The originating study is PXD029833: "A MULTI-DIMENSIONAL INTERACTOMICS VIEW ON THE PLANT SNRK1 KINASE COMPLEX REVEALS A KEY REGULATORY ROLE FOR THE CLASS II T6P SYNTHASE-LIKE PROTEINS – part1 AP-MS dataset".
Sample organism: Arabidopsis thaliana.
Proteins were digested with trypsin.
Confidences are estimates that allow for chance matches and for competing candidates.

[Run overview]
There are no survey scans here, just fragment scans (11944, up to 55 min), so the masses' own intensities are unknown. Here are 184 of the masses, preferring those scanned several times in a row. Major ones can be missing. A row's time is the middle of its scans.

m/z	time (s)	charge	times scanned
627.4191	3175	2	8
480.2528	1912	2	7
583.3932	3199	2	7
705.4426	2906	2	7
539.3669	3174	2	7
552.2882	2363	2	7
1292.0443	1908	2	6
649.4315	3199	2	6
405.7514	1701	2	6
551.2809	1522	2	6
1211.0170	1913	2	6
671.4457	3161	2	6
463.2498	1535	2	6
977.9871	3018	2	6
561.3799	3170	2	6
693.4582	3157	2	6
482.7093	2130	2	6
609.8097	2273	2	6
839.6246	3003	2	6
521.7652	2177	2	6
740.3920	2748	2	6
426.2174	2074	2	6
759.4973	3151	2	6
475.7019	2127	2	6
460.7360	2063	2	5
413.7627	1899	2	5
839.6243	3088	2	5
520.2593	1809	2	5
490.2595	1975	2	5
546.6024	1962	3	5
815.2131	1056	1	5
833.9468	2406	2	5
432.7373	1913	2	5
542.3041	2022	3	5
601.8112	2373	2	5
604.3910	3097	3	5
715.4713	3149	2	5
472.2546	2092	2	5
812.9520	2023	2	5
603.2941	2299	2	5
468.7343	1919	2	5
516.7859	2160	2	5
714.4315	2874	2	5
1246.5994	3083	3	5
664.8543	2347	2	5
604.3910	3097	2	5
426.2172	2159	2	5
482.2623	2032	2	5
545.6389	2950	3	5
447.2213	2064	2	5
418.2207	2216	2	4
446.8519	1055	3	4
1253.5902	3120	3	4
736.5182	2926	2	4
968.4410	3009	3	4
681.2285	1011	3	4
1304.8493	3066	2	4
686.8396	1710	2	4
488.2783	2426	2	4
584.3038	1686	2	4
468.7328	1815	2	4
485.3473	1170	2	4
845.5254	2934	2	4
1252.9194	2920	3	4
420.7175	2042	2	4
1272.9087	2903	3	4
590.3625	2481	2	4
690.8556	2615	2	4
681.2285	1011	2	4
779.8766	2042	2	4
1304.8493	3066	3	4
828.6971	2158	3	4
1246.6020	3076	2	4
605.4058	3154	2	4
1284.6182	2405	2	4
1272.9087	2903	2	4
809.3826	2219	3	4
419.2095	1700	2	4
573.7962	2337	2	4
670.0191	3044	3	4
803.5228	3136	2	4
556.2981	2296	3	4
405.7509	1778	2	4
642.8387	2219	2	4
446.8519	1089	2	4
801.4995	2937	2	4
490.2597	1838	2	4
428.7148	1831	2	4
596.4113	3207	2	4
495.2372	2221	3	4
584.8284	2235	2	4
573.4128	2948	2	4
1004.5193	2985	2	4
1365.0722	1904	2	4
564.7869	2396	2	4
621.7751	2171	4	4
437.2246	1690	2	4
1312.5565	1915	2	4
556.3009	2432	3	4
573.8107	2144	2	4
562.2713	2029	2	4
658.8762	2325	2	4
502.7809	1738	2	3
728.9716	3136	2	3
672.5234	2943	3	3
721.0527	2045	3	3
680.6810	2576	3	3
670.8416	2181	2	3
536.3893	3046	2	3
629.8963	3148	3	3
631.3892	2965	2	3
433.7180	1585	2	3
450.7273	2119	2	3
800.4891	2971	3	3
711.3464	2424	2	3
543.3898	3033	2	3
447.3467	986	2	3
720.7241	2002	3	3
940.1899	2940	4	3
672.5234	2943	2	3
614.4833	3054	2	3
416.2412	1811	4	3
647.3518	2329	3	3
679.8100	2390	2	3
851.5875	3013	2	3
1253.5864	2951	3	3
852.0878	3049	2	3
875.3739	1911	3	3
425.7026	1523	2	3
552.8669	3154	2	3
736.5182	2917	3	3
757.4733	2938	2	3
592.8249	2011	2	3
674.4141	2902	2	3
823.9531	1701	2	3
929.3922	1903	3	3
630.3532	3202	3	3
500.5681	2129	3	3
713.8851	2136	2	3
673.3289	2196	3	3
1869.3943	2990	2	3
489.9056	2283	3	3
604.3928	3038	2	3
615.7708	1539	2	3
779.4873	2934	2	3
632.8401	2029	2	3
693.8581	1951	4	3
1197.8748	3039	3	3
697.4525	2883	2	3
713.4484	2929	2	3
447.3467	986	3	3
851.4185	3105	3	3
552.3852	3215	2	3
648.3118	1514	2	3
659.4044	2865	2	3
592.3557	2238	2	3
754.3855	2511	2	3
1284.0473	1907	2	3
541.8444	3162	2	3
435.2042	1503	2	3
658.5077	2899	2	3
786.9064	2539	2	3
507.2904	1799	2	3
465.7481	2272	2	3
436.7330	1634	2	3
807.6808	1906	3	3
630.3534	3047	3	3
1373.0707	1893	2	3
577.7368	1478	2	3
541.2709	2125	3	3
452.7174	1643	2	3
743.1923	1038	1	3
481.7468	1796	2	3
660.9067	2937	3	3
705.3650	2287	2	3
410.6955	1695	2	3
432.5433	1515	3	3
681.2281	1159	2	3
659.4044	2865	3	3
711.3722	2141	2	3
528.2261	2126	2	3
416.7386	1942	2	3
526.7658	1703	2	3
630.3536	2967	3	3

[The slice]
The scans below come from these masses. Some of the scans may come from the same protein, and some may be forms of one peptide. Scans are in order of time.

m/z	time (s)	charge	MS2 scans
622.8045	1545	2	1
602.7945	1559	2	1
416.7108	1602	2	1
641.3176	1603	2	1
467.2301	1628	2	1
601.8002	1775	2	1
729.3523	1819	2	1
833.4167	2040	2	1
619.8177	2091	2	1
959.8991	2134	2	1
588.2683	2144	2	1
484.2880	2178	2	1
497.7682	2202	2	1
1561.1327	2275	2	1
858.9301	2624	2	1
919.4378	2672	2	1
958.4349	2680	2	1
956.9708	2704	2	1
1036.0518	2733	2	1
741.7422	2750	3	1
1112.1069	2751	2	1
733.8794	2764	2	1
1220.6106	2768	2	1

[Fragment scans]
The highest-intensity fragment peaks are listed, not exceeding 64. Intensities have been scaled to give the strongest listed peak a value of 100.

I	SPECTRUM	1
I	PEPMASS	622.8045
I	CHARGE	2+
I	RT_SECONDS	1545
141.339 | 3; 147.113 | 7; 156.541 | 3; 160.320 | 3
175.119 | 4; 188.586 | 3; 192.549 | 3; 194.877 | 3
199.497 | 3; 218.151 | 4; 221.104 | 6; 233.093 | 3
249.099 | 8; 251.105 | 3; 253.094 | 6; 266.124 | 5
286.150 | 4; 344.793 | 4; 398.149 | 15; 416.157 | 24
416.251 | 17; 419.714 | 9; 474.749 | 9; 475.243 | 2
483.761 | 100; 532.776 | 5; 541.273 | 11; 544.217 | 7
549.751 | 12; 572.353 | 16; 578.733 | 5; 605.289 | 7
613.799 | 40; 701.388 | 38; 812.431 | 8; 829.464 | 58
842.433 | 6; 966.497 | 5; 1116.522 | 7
Leading candidate: YDHQERPTAK
Conf.: confident
Source protein: Casein kinase II subunit alpha-4, chloroplastic (CKA4, O64816)
Identified fragments: 147.113 (y1), 218.151 (y2), 251.105 (a2), 253.094 (DH internal), 266.124 (HQ internal), 286.150 (ER internal), 398.149 (b3-H2O), 416.157 (b3), 416.251 (y4), 474.749 (y8-H2O(2+)), 475.243 (y8-NH3(2+)), 483.761 (y8(2+)), 541.273 (y9(2+)), 544.217 (b4), 549.751 (b9(2+)), 572.353 (y5), 613.799 (parent-H2O(2+)), 701.388 (y6), 812.431 (y7-NH3), 829.464 (y7)

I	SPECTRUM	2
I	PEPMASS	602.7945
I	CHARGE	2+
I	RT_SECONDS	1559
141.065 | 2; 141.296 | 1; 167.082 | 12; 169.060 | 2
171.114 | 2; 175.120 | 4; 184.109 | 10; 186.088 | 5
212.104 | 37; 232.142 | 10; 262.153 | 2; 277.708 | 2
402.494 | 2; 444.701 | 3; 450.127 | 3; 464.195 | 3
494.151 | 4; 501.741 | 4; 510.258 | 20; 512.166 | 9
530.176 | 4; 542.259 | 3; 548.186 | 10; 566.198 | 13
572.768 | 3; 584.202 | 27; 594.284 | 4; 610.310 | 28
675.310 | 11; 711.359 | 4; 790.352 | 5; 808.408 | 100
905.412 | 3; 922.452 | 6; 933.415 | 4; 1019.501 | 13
Leading candidate: ANPNPTPNHSR
Conf.: confident
Source protein: La-related protein 1C (LARP1C, Q94K80)
Identified fragments: 169.060 (b2-NH3), 175.120 (y1), 184.109 (NP-CO internal), 186.088 (b2), 212.104 (NP internal), 262.153 (y2), 501.741 (y9-NH3(2+)), 510.258 (y9(2+)), 594.284 (parent-NH3(2+)), 610.310 (y5), 675.310 (b7-NH3), 711.359 (y6), 808.408 (y7), 922.452 (y8), 1019.501 (y9)

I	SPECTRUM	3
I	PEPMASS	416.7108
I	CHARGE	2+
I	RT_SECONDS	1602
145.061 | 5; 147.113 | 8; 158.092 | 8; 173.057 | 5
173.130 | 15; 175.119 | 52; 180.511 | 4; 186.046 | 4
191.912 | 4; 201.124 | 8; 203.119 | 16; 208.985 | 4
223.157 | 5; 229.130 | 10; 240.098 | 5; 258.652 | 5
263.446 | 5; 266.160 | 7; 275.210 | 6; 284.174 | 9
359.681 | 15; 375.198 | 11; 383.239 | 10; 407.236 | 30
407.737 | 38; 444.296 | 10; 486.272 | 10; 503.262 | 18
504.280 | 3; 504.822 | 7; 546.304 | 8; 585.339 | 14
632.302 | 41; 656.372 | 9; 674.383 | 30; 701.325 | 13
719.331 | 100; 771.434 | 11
Leading candidate: LSEQAER
Conf.: fairly confident
Source protein: 14-3-3-like protein GF14 mu (GRF9, Q96299) (or a close relative)
Identified fragments: 158.092 (y1-NH3), 173.130 (a2), 175.119 (y1), 201.124 (b2), 375.198 (y3), 503.262 (y4), 632.302 (y5), 701.325 (y6-H2O), 719.331 (y6)
Looks chimeric with: RTEVVAR [z=2] - 444.296 (y4), 585.339 (b5), 656.372 (b6), 674.383 (y6)

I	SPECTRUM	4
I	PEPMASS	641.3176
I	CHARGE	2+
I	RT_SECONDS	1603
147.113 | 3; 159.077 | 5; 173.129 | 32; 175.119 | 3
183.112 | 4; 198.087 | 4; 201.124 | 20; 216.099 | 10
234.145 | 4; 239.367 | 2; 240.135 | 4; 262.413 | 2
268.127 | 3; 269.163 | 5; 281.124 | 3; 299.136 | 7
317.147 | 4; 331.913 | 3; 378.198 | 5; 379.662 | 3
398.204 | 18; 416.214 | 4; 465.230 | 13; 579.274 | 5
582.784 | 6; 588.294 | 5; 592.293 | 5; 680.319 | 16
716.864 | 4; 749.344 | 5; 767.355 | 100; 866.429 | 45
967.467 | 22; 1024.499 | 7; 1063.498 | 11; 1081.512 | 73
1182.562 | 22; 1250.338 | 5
Leading candidate: VTGGTVSTNSGSSK
Conf.: confident
Source protein: AT-hook motif nuclear-localized protein 14 (AHL14, A1L4X7)
Identified fragments: 147.113 (y1), 159.077 (TG internal), 173.129 (a2), 183.112 (b2-H2O), 198.087 (TN-H2O internal), 201.124 (b2), 216.099 (TN internal), 234.145 (y2), 240.135 (b3-H2O), 317.147 (TGGT internal), 378.198 (y4), 398.204 (b5-H2O), 416.214 (b5), 465.230 (y5), 579.274 (y6), 582.784 (y13-H2O(2+)), 680.319 (y7), 749.344 (y8-H2O), 767.355 (y8), 866.429 (y9), 967.467 (y10), 1024.499 (y11), 1063.498 (y12-H2O), 1081.512 (y12), 1182.562 (y13)

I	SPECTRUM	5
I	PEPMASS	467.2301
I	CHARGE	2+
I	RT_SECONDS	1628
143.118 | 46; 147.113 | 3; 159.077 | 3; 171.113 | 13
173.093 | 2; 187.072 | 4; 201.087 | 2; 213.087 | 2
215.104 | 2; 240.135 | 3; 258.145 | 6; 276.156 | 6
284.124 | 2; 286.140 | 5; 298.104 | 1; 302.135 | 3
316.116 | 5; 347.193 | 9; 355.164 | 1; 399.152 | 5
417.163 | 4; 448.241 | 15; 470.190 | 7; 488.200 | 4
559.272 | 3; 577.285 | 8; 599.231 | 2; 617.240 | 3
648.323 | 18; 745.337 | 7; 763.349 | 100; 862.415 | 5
Leading candidate: AVDAETAEK
Conf.: confident
Source protein: Immunoglobulin G-binding protein G (spg, P06654, Streptococcus sp.), a common contaminant
Identified fragments: 143.118 (a2), 147.113 (y1), 159.077 (DA-CO internal), 171.113 (b2), 173.093 (TA internal), 187.072 (DA internal), 201.087 (AE internal), 215.104 (VD internal), 258.145 (a3), 276.156 (y2), 284.124 (AET-H2O internal), 286.140 (b3), 298.104 (DAE-H2O internal), 302.135 (AET internal), 316.116 (DAE internal), 347.193 (y3), 417.163 (DAET internal), 448.241 (y4), 559.272 (y5-H2O), 577.285 (y5), 648.323 (y6), 745.337 (y7-H2O), 763.349 (y7), 862.415 (y8)

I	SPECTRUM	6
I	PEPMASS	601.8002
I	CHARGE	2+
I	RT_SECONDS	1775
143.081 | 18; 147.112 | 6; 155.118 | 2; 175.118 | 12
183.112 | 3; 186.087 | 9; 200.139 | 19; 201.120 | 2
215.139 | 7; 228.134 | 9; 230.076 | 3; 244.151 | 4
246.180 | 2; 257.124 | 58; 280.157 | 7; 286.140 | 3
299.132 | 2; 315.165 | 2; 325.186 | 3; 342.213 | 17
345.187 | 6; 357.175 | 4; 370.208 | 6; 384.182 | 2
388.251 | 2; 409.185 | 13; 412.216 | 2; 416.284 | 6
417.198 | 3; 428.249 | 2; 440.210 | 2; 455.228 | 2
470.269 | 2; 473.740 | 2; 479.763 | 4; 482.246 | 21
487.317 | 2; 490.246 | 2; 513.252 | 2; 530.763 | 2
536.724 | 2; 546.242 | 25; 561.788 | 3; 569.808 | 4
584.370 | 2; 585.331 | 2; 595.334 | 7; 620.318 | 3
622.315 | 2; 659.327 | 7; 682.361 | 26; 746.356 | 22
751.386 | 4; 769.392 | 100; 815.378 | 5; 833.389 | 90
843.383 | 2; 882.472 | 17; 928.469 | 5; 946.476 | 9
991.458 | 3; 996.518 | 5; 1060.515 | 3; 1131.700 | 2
Leading candidate: AANISSIHSM[Oxidation]R
Conf.: confident
Source protein: Uncharacterized protein T12C14_230 (T12C14_230, Q9LZN7)
Identified fragments: 143.081 (b2), 175.118 (y1), 186.087 (AN internal), 200.139 (NI-CO internal), 228.134 (NI internal), 257.124 (b3), 315.165 (NIS internal), 342.213 (a4), 345.187 (y3-CH4SO), 370.208 (b4), 409.185 (y3), 417.198 (y7(2+)), 440.210 (b5-NH3), 473.740 (y8(2+)), 482.246 (y4-CH4SO), 530.763 (y9(2+)), 546.242 (y4), 659.327 (y5), 682.361 (y6-CH4SO), 746.356 (y6), 769.392 (y7-CH4SO), 815.378 (y7-H2O), 833.389 (y7), 882.472 (y8-CH4SO), 928.469 (y8-H2O), 946.476 (y8), 996.518 (y9-CH4SO), 1060.515 (y9)

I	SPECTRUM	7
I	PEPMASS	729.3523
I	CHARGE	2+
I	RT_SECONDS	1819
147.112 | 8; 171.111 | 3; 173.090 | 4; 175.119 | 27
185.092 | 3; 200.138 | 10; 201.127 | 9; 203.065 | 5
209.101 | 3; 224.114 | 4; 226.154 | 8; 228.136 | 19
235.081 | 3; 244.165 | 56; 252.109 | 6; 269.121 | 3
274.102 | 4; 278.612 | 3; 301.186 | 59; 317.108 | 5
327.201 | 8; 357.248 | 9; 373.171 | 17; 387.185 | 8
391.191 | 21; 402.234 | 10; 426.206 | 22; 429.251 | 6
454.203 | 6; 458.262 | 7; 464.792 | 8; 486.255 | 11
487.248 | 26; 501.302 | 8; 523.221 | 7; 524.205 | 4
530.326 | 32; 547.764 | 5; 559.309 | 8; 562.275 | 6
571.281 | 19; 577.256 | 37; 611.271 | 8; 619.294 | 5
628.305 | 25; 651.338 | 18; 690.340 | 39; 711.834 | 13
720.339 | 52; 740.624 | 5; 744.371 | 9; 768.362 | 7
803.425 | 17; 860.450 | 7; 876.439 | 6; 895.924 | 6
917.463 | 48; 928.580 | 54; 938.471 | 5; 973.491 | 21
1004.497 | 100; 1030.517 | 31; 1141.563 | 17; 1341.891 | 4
Leading candidate: TTNHSNIIGESER
Conf.: confident
Source protein: a variant or close relative of Calcium-binding site protein (At2g41730, O22947)
Identified fragments: 171.111 (IG internal), 175.119 (y1), 185.092 (b2-H2O), 224.114 (NH-CO internal), 252.109 (NH internal), 274.102 (GES internal), 387.185 (IGES internal), 391.191 (y3), 426.206 (a4), 454.203 (b4), 523.221 (b5-H2O), 524.205 (b5-NH3), 562.275 (y10-H2O(2+)), 571.281 (y10(2+)), 577.256 (y5), 619.294 (y11-H2O(2+)), 628.305 (y11(2+)), 690.340 (y6), 720.339 (parent-H2O(2+)), 768.362 (b7), 803.425 (y7), 917.463 (y8), 938.471 (b9), 1004.497 (y9), 1141.563 (y10)

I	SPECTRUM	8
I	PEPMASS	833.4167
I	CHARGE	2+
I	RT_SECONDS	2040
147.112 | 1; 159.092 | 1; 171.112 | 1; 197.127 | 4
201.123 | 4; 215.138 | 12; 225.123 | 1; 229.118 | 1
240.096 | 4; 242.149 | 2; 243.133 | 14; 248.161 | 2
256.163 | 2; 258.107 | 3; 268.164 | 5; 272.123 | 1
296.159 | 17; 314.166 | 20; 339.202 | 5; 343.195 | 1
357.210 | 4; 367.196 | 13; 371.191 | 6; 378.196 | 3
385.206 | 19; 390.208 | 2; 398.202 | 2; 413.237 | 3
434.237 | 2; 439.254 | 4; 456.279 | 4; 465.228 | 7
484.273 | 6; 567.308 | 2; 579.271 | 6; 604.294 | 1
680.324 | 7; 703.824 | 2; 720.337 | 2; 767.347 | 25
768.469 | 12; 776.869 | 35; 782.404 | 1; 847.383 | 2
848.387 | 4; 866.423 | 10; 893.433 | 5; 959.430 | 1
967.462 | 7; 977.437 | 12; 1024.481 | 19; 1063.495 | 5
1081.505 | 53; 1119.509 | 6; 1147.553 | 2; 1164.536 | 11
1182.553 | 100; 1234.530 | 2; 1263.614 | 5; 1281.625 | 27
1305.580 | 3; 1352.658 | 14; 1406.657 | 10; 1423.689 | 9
Compared with scan 4, this peptide measures about 384.20 Da heavier. Shared peaks include scan 4's y6, y7, y8, y9, y10, y11, y12 and y13.
Leading candidate: ELAAVTGGTVSTNSGSSK
Conf.: confident
Source protein: AT-hook motif nuclear-localized protein 14 (AHL14, A1L4X7)
Identified fragments: 147.112 (y1), 171.112 (AV internal), 201.123 (VT internal), 215.138 (a2), 225.123 (b2-H2O), 242.149 (AAV internal), 243.133 (b2), 256.163 (LAA internal), 296.159 (b3-H2O), 314.166 (b3), 343.195 (AAVT internal), 357.210 (a4), 367.196 (b4-H2O), 378.196 (y4), 385.206 (b4), 456.279 (a5), 465.228 (y5), 484.273 (b5), 567.308 (b6-H2O), 579.271 (y6), 680.324 (y7), 767.347 (y8), 782.404 (b9-H2O), 866.423 (y9), 967.462 (y10), 1024.481 (y11), 1063.495 (y12-H2O), 1081.505 (y12), 1164.536 (y13-H2O), 1182.553 (y13), 1263.614 (y14-H2O), 1281.625 (y14), 1352.658 (y15), 1406.657 (y16-NH3), 1423.689 (y16)

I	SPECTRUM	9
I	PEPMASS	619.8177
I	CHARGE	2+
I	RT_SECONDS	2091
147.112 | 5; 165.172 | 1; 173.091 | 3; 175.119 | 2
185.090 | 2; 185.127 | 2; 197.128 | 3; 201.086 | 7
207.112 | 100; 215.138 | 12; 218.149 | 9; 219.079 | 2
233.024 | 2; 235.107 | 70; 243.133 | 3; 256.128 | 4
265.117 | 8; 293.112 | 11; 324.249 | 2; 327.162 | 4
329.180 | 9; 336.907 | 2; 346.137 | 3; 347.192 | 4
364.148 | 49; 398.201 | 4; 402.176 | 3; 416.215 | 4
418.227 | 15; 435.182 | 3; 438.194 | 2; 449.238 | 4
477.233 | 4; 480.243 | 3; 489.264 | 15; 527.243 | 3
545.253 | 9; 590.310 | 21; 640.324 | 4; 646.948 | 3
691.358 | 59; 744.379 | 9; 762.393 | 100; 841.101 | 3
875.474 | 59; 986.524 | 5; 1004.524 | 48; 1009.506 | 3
Leading candidate: AYEIATTAAEAK
Conf.: confident
Source protein: 14-3-3-like protein GF14 mu (GRF9, Q96299)
Identified fragments: 147.112 (y1), 173.091 (AT internal), 185.127 (IA internal), 201.086 (AE internal), 207.112 (a2), 215.138 (EI-CO internal), 218.149 (y2), 235.107 (b2), 243.133 (EI internal), 265.117 (YE-CO internal), 293.112 (YE internal), 329.180 (y3-H2O), 346.137 (b3-H2O), 347.192 (y3), 364.148 (b3), 418.227 (y4), 449.238 (a4), 477.233 (b4), 489.264 (y5), 590.310 (y6), 691.358 (y7), 744.379 (y8-H2O), 762.393 (y8), 875.474 (y9), 1004.524 (y10)

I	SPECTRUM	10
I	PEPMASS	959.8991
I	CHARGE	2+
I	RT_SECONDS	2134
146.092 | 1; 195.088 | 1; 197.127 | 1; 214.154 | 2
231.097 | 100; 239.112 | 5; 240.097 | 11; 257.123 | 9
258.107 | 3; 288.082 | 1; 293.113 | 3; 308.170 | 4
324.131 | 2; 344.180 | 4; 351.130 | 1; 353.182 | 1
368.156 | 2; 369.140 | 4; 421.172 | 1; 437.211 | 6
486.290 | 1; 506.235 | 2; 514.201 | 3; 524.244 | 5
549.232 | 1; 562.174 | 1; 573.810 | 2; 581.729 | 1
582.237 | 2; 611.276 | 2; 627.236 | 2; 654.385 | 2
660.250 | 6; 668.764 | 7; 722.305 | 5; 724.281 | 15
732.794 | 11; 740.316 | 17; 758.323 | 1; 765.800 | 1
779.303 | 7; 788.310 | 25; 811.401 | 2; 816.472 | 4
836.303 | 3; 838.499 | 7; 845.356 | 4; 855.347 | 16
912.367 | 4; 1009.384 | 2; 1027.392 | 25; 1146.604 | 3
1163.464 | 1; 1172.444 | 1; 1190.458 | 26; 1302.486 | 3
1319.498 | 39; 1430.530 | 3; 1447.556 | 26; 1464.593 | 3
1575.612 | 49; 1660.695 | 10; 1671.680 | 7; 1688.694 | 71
Leading candidate: IGHESSEN[Deamidated]GDYEQQIPD
Conf.: confident
Source protein: AT-hook motif nuclear-localized protein 14 (AHL14, A1L4X7)
Identified fragments: 195.088 (GH internal), 231.097 (y2), 240.097 (EQ-H2O internal), 257.123 (QQ internal), 258.107 (EQ internal), 288.082 (N[Deamidated]GD internal), 293.113 (YE internal), 308.170 (b3), 324.131 (GHE internal), 344.180 (y3), 421.172 (YEQ internal), 437.211 (b4), 506.235 (b5-H2O), 514.201 (b10(2+)), 524.244 (b5), 549.232 (YEQQ internal), 611.276 (b6), 660.250 (b12(2+)), 722.305 (b7-H2O), 724.281 (b13(2+)), 740.316 (b7), 779.303 (b14-H2O(2+)), 788.310 (b14(2+)), 855.347 (b8), 912.367 (b9), 1009.384 (b10-H2O), 1027.392 (b10), 1172.444 (b11-H2O), 1190.458 (b11), 1319.498 (b12), 1430.530 (b13-NH3), 1447.556 (b13), 1575.612 (b14), 1660.695 (a15), 1671.680 (b15-NH3), 1688.694 (b15)

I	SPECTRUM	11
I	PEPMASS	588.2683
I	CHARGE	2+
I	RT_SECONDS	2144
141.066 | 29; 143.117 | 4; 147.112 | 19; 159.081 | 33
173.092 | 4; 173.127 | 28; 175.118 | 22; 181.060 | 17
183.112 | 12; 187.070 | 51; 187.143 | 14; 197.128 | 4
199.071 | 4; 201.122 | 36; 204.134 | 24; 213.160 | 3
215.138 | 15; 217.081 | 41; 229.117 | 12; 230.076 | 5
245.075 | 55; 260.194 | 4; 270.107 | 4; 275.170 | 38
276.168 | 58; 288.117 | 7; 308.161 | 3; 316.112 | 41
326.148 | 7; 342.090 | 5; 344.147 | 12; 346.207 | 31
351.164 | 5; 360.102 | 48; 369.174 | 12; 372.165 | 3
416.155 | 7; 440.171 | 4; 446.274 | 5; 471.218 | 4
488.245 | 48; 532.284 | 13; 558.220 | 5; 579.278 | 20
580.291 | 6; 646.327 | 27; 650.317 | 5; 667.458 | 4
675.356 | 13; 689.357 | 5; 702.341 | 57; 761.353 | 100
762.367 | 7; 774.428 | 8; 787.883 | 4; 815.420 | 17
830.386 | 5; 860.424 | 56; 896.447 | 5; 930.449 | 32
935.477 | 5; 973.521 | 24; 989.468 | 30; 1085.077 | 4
Leading candidate: ADEVDNWAAGK
Conf.: confident
Source protein: Eukaryotic translation initiation factor 4B2 (EIF4B2, Q9SAD7)
Identified fragments: 147.112 (y1), 187.070 (b2), 204.134 (y2), 275.170 (y3), 288.117 (a3), 316.112 (b3), 346.207 (y4), 372.165 (NWA internal), 416.155 (DNW internal), 532.284 (y5), 646.327 (y6), 761.353 (y7), 860.424 (y8), 989.468 (y9)

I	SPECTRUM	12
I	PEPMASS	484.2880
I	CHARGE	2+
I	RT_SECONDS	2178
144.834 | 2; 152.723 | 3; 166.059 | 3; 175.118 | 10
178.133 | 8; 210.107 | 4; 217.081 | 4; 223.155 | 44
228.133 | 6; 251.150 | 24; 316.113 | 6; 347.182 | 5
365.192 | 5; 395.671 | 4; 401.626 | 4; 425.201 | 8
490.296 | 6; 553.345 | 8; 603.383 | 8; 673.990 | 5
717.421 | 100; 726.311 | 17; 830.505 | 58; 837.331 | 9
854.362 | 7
Leading candidate: HLNITLTR
Conf.: confident
Source protein: Heat shock 70 kDa protein 9, mitochondrial (HSP70-9, Q8GUM2)
Identified fragments: 175.118 (y1), 223.155 (a2), 228.133 (LN internal), 251.150 (b2), 347.182 (b3-H2O), 365.192 (b3), 490.296 (y4), 603.383 (y5), 717.421 (y6), 830.505 (y7)

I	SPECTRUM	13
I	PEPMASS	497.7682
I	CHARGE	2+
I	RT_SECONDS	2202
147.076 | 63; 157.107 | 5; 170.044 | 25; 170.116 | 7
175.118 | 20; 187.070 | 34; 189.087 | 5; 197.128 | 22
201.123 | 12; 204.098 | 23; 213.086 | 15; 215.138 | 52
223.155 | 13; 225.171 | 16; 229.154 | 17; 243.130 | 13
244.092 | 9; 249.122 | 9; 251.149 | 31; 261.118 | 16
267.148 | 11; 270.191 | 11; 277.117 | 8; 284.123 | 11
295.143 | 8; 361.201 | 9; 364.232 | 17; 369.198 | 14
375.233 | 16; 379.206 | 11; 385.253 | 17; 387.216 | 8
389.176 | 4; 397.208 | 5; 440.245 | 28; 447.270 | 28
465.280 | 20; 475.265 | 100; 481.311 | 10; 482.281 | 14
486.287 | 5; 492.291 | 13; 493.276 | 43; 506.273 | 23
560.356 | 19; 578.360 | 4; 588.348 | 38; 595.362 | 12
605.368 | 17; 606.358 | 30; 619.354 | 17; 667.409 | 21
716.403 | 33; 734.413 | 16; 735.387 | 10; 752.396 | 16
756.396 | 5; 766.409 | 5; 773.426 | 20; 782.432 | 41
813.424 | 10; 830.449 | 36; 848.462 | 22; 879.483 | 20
Leading candidate: EILHIQGGQ
Conf.: confident
Source protein: Tubulin beta-4 chain (TUBB4, P24636) (or a close relative)
Identified fragments: 147.076 (y1), 187.070 (y2-NH3), 204.098 (y2), 215.138 (a2), 223.155 (LH-CO internal), 243.130 (b2), 244.092 (y3-NH3), 251.149 (LH internal), 261.118 (y3), 364.232 (ILH internal), 379.206 (HIQ internal), 387.216 (b7-H2O(2+)), 389.176 (y4), 465.280 (a4), 475.265 (b4-H2O), 492.291 (LHIQ internal), 493.276 (b4), 578.360 (a5), 588.348 (b5-H2O), 606.358 (b5), 716.403 (b6-H2O), 734.413 (b6), 735.387 (y7-NH3), 752.396 (y7), 773.426 (b7-H2O), 830.449 (b8-H2O), 848.462 (b8)

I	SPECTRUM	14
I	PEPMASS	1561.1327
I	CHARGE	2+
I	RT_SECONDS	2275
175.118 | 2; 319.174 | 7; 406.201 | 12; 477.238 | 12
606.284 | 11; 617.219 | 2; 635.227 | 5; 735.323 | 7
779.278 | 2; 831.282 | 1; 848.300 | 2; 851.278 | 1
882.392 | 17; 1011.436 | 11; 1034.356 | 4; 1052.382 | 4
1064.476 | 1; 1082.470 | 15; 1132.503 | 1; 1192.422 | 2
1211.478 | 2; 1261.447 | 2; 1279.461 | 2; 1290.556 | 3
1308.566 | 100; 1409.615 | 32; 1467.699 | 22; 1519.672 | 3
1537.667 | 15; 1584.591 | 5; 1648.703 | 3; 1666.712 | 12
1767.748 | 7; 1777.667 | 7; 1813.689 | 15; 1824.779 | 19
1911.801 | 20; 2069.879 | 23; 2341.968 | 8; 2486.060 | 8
Leading candidate: GSGSSGSDGSSGEGTSGTEQTPEAEFEEASGSR
Conf.: confident
Source protein: Heat shock 70 kDa protein 9, mitochondrial (HSP70-9, Q8GUM2)
Identified fragments: 175.118 (y1), 319.174 (y3), 406.201 (y4), 477.238 (y5), 606.284 (y6), 617.219 (b8-H2O), 635.227 (b8), 735.323 (y7), 779.278 (b10), 848.300 (b11-H2O), 882.392 (y8), 1011.436 (y9), 1034.356 (b13-H2O), 1052.382 (b13), 1064.476 (y10-H2O), 1082.470 (y10), 1192.422 (b15-H2O), 1279.461 (b16-H2O), 1290.556 (y12-H2O), 1308.566 (y12), 1409.615 (y13), 1519.672 (y14-H2O), 1537.667 (y14), 1584.591 (b19), 1648.703 (y15-H2O), 1666.712 (y15), 1767.748 (y16), 1813.689 (b21), 1824.779 (y17), 1911.801 (y18), 2069.879 (y20)

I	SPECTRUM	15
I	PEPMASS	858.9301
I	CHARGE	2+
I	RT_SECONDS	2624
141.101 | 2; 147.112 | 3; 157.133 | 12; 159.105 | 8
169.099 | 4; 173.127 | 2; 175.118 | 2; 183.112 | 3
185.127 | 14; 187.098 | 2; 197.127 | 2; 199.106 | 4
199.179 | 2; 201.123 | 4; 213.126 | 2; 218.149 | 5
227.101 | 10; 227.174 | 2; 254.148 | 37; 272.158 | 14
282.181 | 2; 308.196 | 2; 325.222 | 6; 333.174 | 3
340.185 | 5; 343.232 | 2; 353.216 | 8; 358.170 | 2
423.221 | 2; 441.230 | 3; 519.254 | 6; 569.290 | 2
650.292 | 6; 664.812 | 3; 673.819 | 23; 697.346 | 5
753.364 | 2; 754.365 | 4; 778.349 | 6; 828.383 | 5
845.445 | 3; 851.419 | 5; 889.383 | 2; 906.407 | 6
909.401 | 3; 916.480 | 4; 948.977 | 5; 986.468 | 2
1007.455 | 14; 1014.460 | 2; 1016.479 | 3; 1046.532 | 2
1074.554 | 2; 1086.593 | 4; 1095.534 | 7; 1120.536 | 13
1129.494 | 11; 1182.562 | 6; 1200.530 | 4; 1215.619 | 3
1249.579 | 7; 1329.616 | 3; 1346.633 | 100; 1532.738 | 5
Leading candidate: ALSVPELTQQMWDAK
Conf.: confident
Source protein: Tubulin beta-4 chain (TUBB4, P24636) (or a close relative)
Identified fragments: 147.112 (y1), 157.133 (a2), 185.127 (b2), 197.127 (VP internal), 199.106 (PE-CO internal), 201.123 (y2-NH3), 218.149 (y2), 227.101 (PE internal), 254.148 (b3-H2O), 272.158 (b3), 333.174 (y3), 340.185 (PEL internal), 353.216 (b4-H2O), 358.170 (TQQ internal), 441.230 (PELT internal), 519.254 (y4), 569.290 (PELTQ internal), 650.292 (y5), 664.812 (y11-H2O(2+)), 673.819 (y11(2+)), 697.346 (PELTQQ internal), 778.349 (y6), 889.383 (y7-NH3), 906.407 (y7), 1007.455 (y8), 1120.536 (y9), 1249.579 (y10), 1329.616 (y11-NH3), 1346.633 (y11), 1532.738 (y13)

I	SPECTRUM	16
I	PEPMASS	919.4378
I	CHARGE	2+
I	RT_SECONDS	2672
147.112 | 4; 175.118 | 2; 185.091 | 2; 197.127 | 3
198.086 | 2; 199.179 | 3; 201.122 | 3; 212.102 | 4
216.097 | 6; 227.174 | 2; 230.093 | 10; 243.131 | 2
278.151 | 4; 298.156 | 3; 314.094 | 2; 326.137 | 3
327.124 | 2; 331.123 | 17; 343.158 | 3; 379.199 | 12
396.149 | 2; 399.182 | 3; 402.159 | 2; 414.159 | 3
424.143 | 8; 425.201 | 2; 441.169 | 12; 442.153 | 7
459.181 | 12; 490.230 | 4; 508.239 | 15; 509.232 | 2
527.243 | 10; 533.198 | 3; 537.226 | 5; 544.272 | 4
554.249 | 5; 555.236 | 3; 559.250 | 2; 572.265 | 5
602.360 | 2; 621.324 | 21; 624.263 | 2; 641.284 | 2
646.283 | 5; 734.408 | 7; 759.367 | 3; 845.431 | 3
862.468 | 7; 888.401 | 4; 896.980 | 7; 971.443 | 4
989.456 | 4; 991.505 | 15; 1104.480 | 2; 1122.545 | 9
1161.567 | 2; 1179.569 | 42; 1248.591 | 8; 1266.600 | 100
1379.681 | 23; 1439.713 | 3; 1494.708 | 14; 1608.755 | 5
Leading candidate: GATNDISGMEQILETMK
Conf.: confident
Source protein: Pentatricopeptide repeat-containing protein At1g80270, mitochondrial (At1g80270, Q9C977)
Identified fragments: 147.112 (y1), 198.086 (TN-H2O internal), 199.179 (IL-CO internal), 201.122 (IS internal), 212.102 (b3-H2O), 216.097 (TN internal), 227.174 (IL internal), 243.131 (LE internal), 278.151 (y2), 327.124 (b4-NH3), 331.123 (TND internal), 343.158 (NDI internal), 379.199 (y3), 402.159 (ATND internal), 441.169 (b5-H2O), 442.153 (b5-NH3), 459.181 (b5), 490.230 (y4-H2O), 508.239 (y4), 544.272 (a6), 554.249 (b6-H2O), 555.236 (b6-NH3), 572.265 (b6), 621.324 (y5), 641.284 (b7-H2O), 734.408 (y6), 845.431 (y7-NH3), 862.468 (y7), 991.505 (y8), 1122.545 (y9), 1161.567 (y10-H2O), 1179.569 (y10), 1248.591 (y11-H2O), 1266.600 (y11), 1379.681 (y12), 1494.708 (y13), 1608.755 (y14)

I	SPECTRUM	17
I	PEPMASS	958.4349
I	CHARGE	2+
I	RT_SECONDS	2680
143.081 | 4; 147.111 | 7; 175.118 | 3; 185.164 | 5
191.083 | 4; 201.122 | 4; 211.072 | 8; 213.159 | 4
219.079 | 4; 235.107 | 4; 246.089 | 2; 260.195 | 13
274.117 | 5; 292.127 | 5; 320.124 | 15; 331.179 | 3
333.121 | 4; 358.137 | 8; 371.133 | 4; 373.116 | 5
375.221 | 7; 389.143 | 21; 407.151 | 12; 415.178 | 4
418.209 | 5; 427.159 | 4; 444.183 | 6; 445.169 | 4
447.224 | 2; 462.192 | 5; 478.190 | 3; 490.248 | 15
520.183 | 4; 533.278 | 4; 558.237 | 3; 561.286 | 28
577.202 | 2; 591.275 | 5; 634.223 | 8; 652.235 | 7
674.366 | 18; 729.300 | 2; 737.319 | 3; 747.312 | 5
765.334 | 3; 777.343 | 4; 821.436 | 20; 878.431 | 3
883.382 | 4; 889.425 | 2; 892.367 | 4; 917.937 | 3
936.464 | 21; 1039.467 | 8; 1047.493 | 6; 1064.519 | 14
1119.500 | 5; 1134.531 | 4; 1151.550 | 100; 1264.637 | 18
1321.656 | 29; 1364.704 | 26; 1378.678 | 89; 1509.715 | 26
Leading candidate: DGFSMGGISQDFLADDIK
Conf.: fairly confident
Source protein: Regulator of nonsense transcripts 1 homolog (UPF1, Q9FJR0)
Identified fragments: 147.111 (y1), 191.083 (SM-CO internal), 201.122 (IS internal), 219.079 (SM internal), 235.107 (FS internal), 246.089 (MGG internal), 260.195 (y2), 292.127 (a3), 320.124 (b3), 333.121 (SMGG internal), 375.221 (y3), 389.143 (b4-H2O), 407.151 (b4), 415.178 (LADD internal), 447.224 (DFLA internal), 478.190 (SQDF internal), 490.248 (y4), 520.183 (b5-H2O), 561.286 (y5), 577.202 (b6-H2O), 634.223 (b7-H2O), 652.235 (b7), 674.366 (y6), 747.312 (b8-H2O), 821.436 (y7), 936.464 (y8), 1047.493 (y9-NH3), 1064.519 (y9), 1134.531 (y10-NH3), 1151.550 (y10), 1264.637 (y11), 1321.656 (y12), 1378.678 (y13), 1509.715 (y14)

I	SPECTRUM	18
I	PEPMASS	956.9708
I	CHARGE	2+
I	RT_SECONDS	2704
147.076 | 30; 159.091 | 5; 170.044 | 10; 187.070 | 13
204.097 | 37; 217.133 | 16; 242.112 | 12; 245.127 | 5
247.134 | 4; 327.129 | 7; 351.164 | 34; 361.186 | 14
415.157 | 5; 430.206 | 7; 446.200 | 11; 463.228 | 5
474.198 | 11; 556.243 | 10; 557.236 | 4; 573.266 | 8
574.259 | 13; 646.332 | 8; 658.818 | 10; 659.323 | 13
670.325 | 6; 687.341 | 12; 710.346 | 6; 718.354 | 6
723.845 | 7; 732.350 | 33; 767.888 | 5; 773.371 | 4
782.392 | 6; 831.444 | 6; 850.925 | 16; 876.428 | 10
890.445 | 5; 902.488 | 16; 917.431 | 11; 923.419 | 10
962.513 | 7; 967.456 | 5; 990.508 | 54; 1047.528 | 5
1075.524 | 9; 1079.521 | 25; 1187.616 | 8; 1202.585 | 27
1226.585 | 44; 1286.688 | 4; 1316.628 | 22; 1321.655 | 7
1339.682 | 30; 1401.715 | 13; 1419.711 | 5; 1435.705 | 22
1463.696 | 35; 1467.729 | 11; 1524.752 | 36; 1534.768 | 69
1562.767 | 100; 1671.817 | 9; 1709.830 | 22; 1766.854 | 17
Leading candidate: SGPFGQIFRPDNFVFGQ
Conf.: confident
Source protein: Tubulin beta-4 chain (TUBB4, P24636) (or a close relative)
Identified fragments: 147.076 (y1), 187.070 (y2-NH3), 204.097 (y2), 217.133 (PF-CO internal), 242.112 (b3), 245.127 (PF internal), 327.129 (PDN internal), 351.164 (y3), 361.186 (NFV internal), 430.206 (PFGQ internal), 446.200 (b5), 474.198 (PDNF internal), 556.243 (b6-H2O), 557.236 (b6-NH3), 573.266 (PDNFV internal), 574.259 (b6), 658.818 (b12(2+)), 659.323 (b12(2+) 13C), 687.341 (b7), 723.845 (b13-NH3(2+)), 732.350 (b13(2+)), 773.371 (b14-NH3(2+)), 876.428 (y15-NH3(2+)), 923.419 (y8), 962.513 (a9), 990.508 (b9), 1079.521 (y9), 1202.585 (b11), 1226.585 (y10), 1316.628 (b12), 1321.655 (y11-H2O), 1339.682 (y11), 1435.705 (a13), 1463.696 (b13), 1467.729 (y12), 1524.752 (y13), 1534.768 (a14), 1562.767 (b14), 1671.817 (y14), 1709.830 (b15), 1766.854 (b16)

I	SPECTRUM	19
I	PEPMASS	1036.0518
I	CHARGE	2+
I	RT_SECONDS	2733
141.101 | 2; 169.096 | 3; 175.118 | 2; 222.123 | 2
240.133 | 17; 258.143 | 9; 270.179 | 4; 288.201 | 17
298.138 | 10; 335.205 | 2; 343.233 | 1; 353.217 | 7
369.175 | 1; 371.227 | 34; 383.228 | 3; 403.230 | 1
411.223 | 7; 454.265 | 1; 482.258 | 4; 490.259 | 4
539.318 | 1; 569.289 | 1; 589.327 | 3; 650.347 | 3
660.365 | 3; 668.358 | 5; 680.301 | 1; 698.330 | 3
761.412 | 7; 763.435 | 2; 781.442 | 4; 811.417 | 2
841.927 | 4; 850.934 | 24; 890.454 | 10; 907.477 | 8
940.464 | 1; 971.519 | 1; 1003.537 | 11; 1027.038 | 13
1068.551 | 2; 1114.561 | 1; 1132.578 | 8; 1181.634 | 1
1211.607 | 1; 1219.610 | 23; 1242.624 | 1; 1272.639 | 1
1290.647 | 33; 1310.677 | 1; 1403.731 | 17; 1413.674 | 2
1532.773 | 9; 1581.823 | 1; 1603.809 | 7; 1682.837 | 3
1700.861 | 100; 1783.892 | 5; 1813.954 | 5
Leading candidate: EKIPAEIASEIETAVSDLR
Conf.: confident
Source protein: Heat shock 70 kDa protein 9, mitochondrial (HSP70-9, Q8GUM2)
Identified fragments: 141.101 (PA-CO internal), 169.096 (PA internal), 175.118 (y1), 240.133 (b2-H2O), 258.143 (b2), 288.201 (y2), 298.138 (PAE internal), 343.233 (a3), 353.217 (b3-H2O), 371.227 (b3), 403.230 (y3), 411.223 (IPAE internal), 482.258 (PAEIA internal), 490.259 (y4), 539.318 (b5), 569.289 (PAEIAS internal), 589.327 (y5), 650.347 (b6-H2O), 660.365 (y6), 668.358 (b6), 761.412 (y7), 763.435 (b7-H2O), 781.442 (b7), 841.927 (y16-H2O(2+)), 850.934 (y16(2+)), 890.454 (y8), 907.477 (y17(2+)), 971.519 (y18(2+)), 1003.537 (y9), 1027.038 (parent-H2O(2+)), 1068.551 (b10), 1114.561 (y10-H2O), 1132.578 (y10), 1181.634 (b11), 1219.610 (y11), 1272.639 (y12-H2O), 1290.647 (y12), 1310.677 (b12), 1403.731 (y13), 1532.773 (y14), 1581.823 (b15), 1603.809 (y15), 1682.837 (y16-H2O), 1700.861 (y16), 1783.892 (b17), 1813.954 (y17)

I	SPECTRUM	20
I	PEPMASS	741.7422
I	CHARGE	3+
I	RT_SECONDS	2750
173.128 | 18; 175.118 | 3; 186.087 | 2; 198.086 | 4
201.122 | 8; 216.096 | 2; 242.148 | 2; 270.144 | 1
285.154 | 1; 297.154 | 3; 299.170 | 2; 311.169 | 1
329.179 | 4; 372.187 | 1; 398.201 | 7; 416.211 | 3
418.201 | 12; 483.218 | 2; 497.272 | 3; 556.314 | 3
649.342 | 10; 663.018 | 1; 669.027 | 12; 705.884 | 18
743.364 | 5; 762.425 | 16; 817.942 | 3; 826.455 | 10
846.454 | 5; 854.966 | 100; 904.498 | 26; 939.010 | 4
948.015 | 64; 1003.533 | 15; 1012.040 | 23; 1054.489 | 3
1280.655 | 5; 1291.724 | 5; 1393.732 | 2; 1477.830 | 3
Leading candidate: SLQSVGQIIGEVLRPLDNER
Conf.: confident
Source protein: 26S proteasome regulatory subunit S10B homolog B (RPT4B, Q9MAK9) (or a close relative)
Identified fragments: 173.128 (a2), 175.118 (y1), 186.087 (GQ internal), 198.086 (QS-H2O internal), 201.122 (b2), 216.096 (QS internal), 242.148 (LQ internal), 285.154 (VGQ internal), 299.170 (GQI internal), 311.169 (b3-H2O), 329.179 (b3), 372.187 (y6(2+)), 398.201 (b4-H2O), 416.211 (b4), 418.201 (y3), 497.272 (b5-H2O), 556.314 (y9(2+)), 649.342 (y11(2+)), 705.884 (y12(2+)), 743.364 (y6), 762.425 (y13(2+)), 817.942 (y14-NH3(2+)), 826.455 (y14(2+)), 846.454 (y15-NH3(2+)), 854.966 (y15(2+)), 904.498 (y16(2+)), 939.010 (y17-H2O(2+)), 948.015 (y17(2+)), 1003.533 (y18-NH3(2+)), 1012.040 (y18(2+)), 1280.655 (y11-NH3), 1393.732 (y12-NH3)

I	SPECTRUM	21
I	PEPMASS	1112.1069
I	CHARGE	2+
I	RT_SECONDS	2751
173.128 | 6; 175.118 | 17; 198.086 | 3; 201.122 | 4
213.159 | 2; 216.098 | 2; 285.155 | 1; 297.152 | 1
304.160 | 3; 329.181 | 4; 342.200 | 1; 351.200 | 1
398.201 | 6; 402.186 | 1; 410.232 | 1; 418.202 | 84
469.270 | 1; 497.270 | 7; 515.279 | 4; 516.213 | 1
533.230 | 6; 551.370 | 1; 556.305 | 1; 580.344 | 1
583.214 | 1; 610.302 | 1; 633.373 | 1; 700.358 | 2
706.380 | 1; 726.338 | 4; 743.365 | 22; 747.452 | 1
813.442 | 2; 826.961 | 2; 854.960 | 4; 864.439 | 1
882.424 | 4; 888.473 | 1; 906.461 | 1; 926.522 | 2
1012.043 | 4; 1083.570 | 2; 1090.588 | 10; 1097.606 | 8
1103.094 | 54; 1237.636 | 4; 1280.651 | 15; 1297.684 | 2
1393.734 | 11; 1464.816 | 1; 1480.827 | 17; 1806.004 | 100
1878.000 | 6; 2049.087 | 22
Same neutral mass as scan 20, at another charge and at about the same time. Shared peaks include scan 20's b2, b3, y1, y3, y6, y15(2+) and y18(2+).
Leading candidate: SLQSVGQIIGEVLRPLDNER
Conf.: confident
Source protein: 26S proteasome regulatory subunit S10B homolog B (RPT4B, Q9MAK9) (or a close relative)
Identified fragments: 173.128 (a2), 175.118 (y1), 198.086 (QS-H2O internal), 201.122 (b2), 213.159 (VL internal), 216.098 (QS internal), 285.155 (VGQ internal), 304.160 (y2), 329.181 (b3), 342.200 (EVL internal), 398.201 (b4-H2O), 418.202 (y3), 497.270 (b5-H2O), 515.279 (b5), 533.230 (y4), 700.358 (b7), 726.338 (y6-NH3), 743.365 (y6), 813.442 (b8), 854.960 (y15(2+)), 926.522 (b9), 1012.043 (y18(2+)), 1103.094 (parent-H2O(2+)), 1280.651 (y11-NH3), 1297.684 (y11), 1393.734 (y12-NH3), 1806.004 (b17), 1878.000 (y17-NH3), 2049.087 (b19)

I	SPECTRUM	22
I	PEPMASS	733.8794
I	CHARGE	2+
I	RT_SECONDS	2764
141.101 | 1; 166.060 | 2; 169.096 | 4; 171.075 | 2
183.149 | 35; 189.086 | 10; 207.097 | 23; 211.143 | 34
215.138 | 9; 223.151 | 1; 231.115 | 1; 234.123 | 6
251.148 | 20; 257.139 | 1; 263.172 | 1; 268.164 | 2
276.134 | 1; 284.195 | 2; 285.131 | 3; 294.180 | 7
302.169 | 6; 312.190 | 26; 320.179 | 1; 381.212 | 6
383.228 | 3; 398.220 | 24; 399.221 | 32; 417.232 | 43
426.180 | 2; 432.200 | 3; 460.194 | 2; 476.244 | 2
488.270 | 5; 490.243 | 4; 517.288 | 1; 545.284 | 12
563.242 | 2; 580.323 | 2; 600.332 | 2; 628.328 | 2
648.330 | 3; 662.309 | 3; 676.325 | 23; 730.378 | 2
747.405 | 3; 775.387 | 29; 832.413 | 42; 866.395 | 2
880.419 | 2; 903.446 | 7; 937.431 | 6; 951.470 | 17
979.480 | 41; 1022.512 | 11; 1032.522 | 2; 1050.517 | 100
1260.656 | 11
Leading candidate: LHFFMVGFAPLTS
Conf.: confident
Source protein: Tubulin beta-4 chain (TUBB4, P24636) (or a close relative)
Identified fragments: 141.101 (AP-CO internal), 169.096 (AP internal), 183.149 (PL-CO internal), 189.086 (y2-H2O), 207.097 (y2), 211.143 (PL internal), 215.138 (LT internal), 223.151 (a2), 231.115 (MV internal), 251.148 (b2), 257.139 (HF-CO internal), 276.134 (GFA internal), 285.131 (HF internal), 294.180 (PLT-H2O internal), 302.169 (y3-H2O), 312.190 (PLT internal), 320.179 (y3), 383.228 (APLT internal), 398.220 (b3), 399.221 (y4-H2O), 417.232 (y4), 426.180 (FFM internal), 432.200 (HFF internal), 488.270 (y5), 490.243 (b8(2+)), 517.288 (a4), 545.284 (b4), 563.242 (HFFM internal), 648.330 (a5), 676.325 (b5), 775.387 (b6), 832.413 (b7), 979.480 (b8), 1050.517 (b9), 1260.656 (b11)

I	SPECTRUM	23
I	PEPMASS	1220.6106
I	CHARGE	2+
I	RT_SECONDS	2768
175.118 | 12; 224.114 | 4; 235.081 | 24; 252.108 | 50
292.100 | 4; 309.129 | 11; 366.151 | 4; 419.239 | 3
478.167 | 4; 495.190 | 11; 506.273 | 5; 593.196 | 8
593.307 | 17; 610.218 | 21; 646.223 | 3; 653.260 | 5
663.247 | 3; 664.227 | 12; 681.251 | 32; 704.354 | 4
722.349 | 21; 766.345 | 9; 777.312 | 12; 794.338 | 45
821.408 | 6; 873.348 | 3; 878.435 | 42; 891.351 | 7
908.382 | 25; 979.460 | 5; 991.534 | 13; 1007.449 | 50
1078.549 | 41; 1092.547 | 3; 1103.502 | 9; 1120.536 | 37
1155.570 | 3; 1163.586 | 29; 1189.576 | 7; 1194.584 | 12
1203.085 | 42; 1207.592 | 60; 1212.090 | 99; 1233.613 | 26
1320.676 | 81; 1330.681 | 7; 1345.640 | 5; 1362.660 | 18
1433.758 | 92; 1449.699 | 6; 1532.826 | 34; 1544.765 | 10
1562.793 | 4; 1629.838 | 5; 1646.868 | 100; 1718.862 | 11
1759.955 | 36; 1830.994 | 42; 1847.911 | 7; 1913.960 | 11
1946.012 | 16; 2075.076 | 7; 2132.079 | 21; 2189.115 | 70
Leading candidate: NHGGEDAINVIIESLGVESSMIR
Conf.: confident
Source protein: Uncharacterized protein T12C14_230 (T12C14_230, Q9LZN7)
Identified fragments: 175.118 (y1), 224.114 (a2), 235.081 (b2-NH3), 252.108 (b2), 292.100 (b3-NH3), 309.129 (b3), 366.151 (b4), 419.239 (y3), 478.167 (b5-NH3), 495.190 (b5), 506.273 (y4), 593.196 (b6-NH3), 593.307 (y5), 610.218 (b6), 653.260 (a7), 663.247 (b7-H2O), 664.227 (b7-NH3), 681.251 (b7), 722.349 (y6), 766.345 (a8), 777.312 (b8-NH3), 794.338 (b8), 821.408 (y7), 878.435 (y8), 891.351 (b9-NH3), 908.382 (b9), 979.460 (a10), 1007.449 (b10), 1078.549 (y10), 1103.502 (b11-NH3), 1120.536 (b11), 1163.586 (y22(2+)), 1189.576 (y11-H2O), 1207.592 (y11), 1212.090 (parent-NH3(2+)), 1233.613 (b12), 1320.676 (y12), 1345.640 (b13-NH3), 1362.660 (b13), 1433.758 (y13), 1449.699 (b14), 1532.826 (y14), 1544.765 (b15-H2O), 1629.838 (y15-NH3), 1646.868 (y15), 1718.862 (b17), 1759.955 (y16), 1830.994 (y17), 1847.911 (b18), 1946.012 (y18), 2075.076 (y19), 2132.079 (y20), 2189.115 (y21)

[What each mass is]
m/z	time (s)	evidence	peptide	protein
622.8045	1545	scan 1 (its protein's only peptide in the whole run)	YDHQERPTAK	CKA4 (rests on one peptide)
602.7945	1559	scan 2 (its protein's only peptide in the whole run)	ANPNPTPNHSR	LARP1C (rests on one peptide)
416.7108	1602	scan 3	LSEQAER	GRF9 (or a close relative)
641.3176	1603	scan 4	VTGGTVSTNSGSSK	AHL14
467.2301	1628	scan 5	AVDAETAEK	spg of Streptococcus sp., a contaminant
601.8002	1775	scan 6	AANISSIHSM[Oxidation]R	Uncharacterized protein T12C14_230 (Q9LZN7)
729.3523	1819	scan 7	TTNHSNIIGESER	a variant or close relative of Calcium-binding site protein (O22947)
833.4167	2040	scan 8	ELAAVTGGTVSTNSGSSK	AHL14
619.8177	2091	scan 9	AYEIATTAAEAK	GRF9
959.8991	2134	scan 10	IGHESSEN[Deamidated]GDYEQQIPD	AHL14
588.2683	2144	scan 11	ADEVDNWAAGK	EIF4B2
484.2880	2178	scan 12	HLNITLTR	HSP70-9
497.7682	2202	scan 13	EILHIQGGQ	TUBB4 (or a close relative)
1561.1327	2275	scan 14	GSGSSGSDGSSGEGTSGTEQTPEAEFEEASGSR	HSP70-9
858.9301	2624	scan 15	ALSVPELTQQMWDAK	TUBB4 (or a close relative)
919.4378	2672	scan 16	GATNDISGMEQILETMK	At1g80270
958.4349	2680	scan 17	DGFSMGGISQDFLADDIK	UPF1
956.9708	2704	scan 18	SGPFGQIFRPDNFVFGQ	TUBB4 (or a close relative)
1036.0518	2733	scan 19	EKIPAEIASEIETAVSDLR	HSP70-9
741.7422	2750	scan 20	SLQSVGQIIGEVLRPLDNER	RPT4B (or a close relative)
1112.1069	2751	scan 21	SLQSVGQIIGEVLRPLDNER	RPT4B (or a close relative)
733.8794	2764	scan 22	LHFFMVGFAPLTS	TUBB4 (or a close relative)
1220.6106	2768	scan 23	NHGGEDAINVIIESLGVESSMIR	Uncharacterized protein T12C14_230 (Q9LZN7)

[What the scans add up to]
- Scans 3 and 9: 2 peptides of 14-3-3-like protein GF14 mu (GRF9, Q96299). These scans cover residues 16-22 and 154-165 of its 263 residues. 1 of the peptides could also come from a close relative.
- Scans 4, 8 and 10: 3 peptides of AT-hook motif nuclear-localized protein 14 (AHL14, A1L4X7). These scans cover residues 140-157 and 395-411 of its 411 residues.
- Scans 6 and 23: 2 peptides of Uncharacterized protein T12C14_230 (T12C14_230, Q9LZN7). These scans cover residues 202-212 and 234-256 of its 342 residues.
- Scans 12, 14 and 19: 3 peptides of Heat shock 70 kDa protein 9, mitochondrial (HSP70-9, Q8GUM2). These scans cover residues 339-346, 599-617 and 649-681 of its 682 residues.
- Scans 13, 15, 18 and 22: 4 peptides of Tubulin beta-4 chain (TUBB4, P24636). These scans cover residues 3-11, 78-94, 263-275 and 283-297 of its 444 residues. Each could also come from a close relative.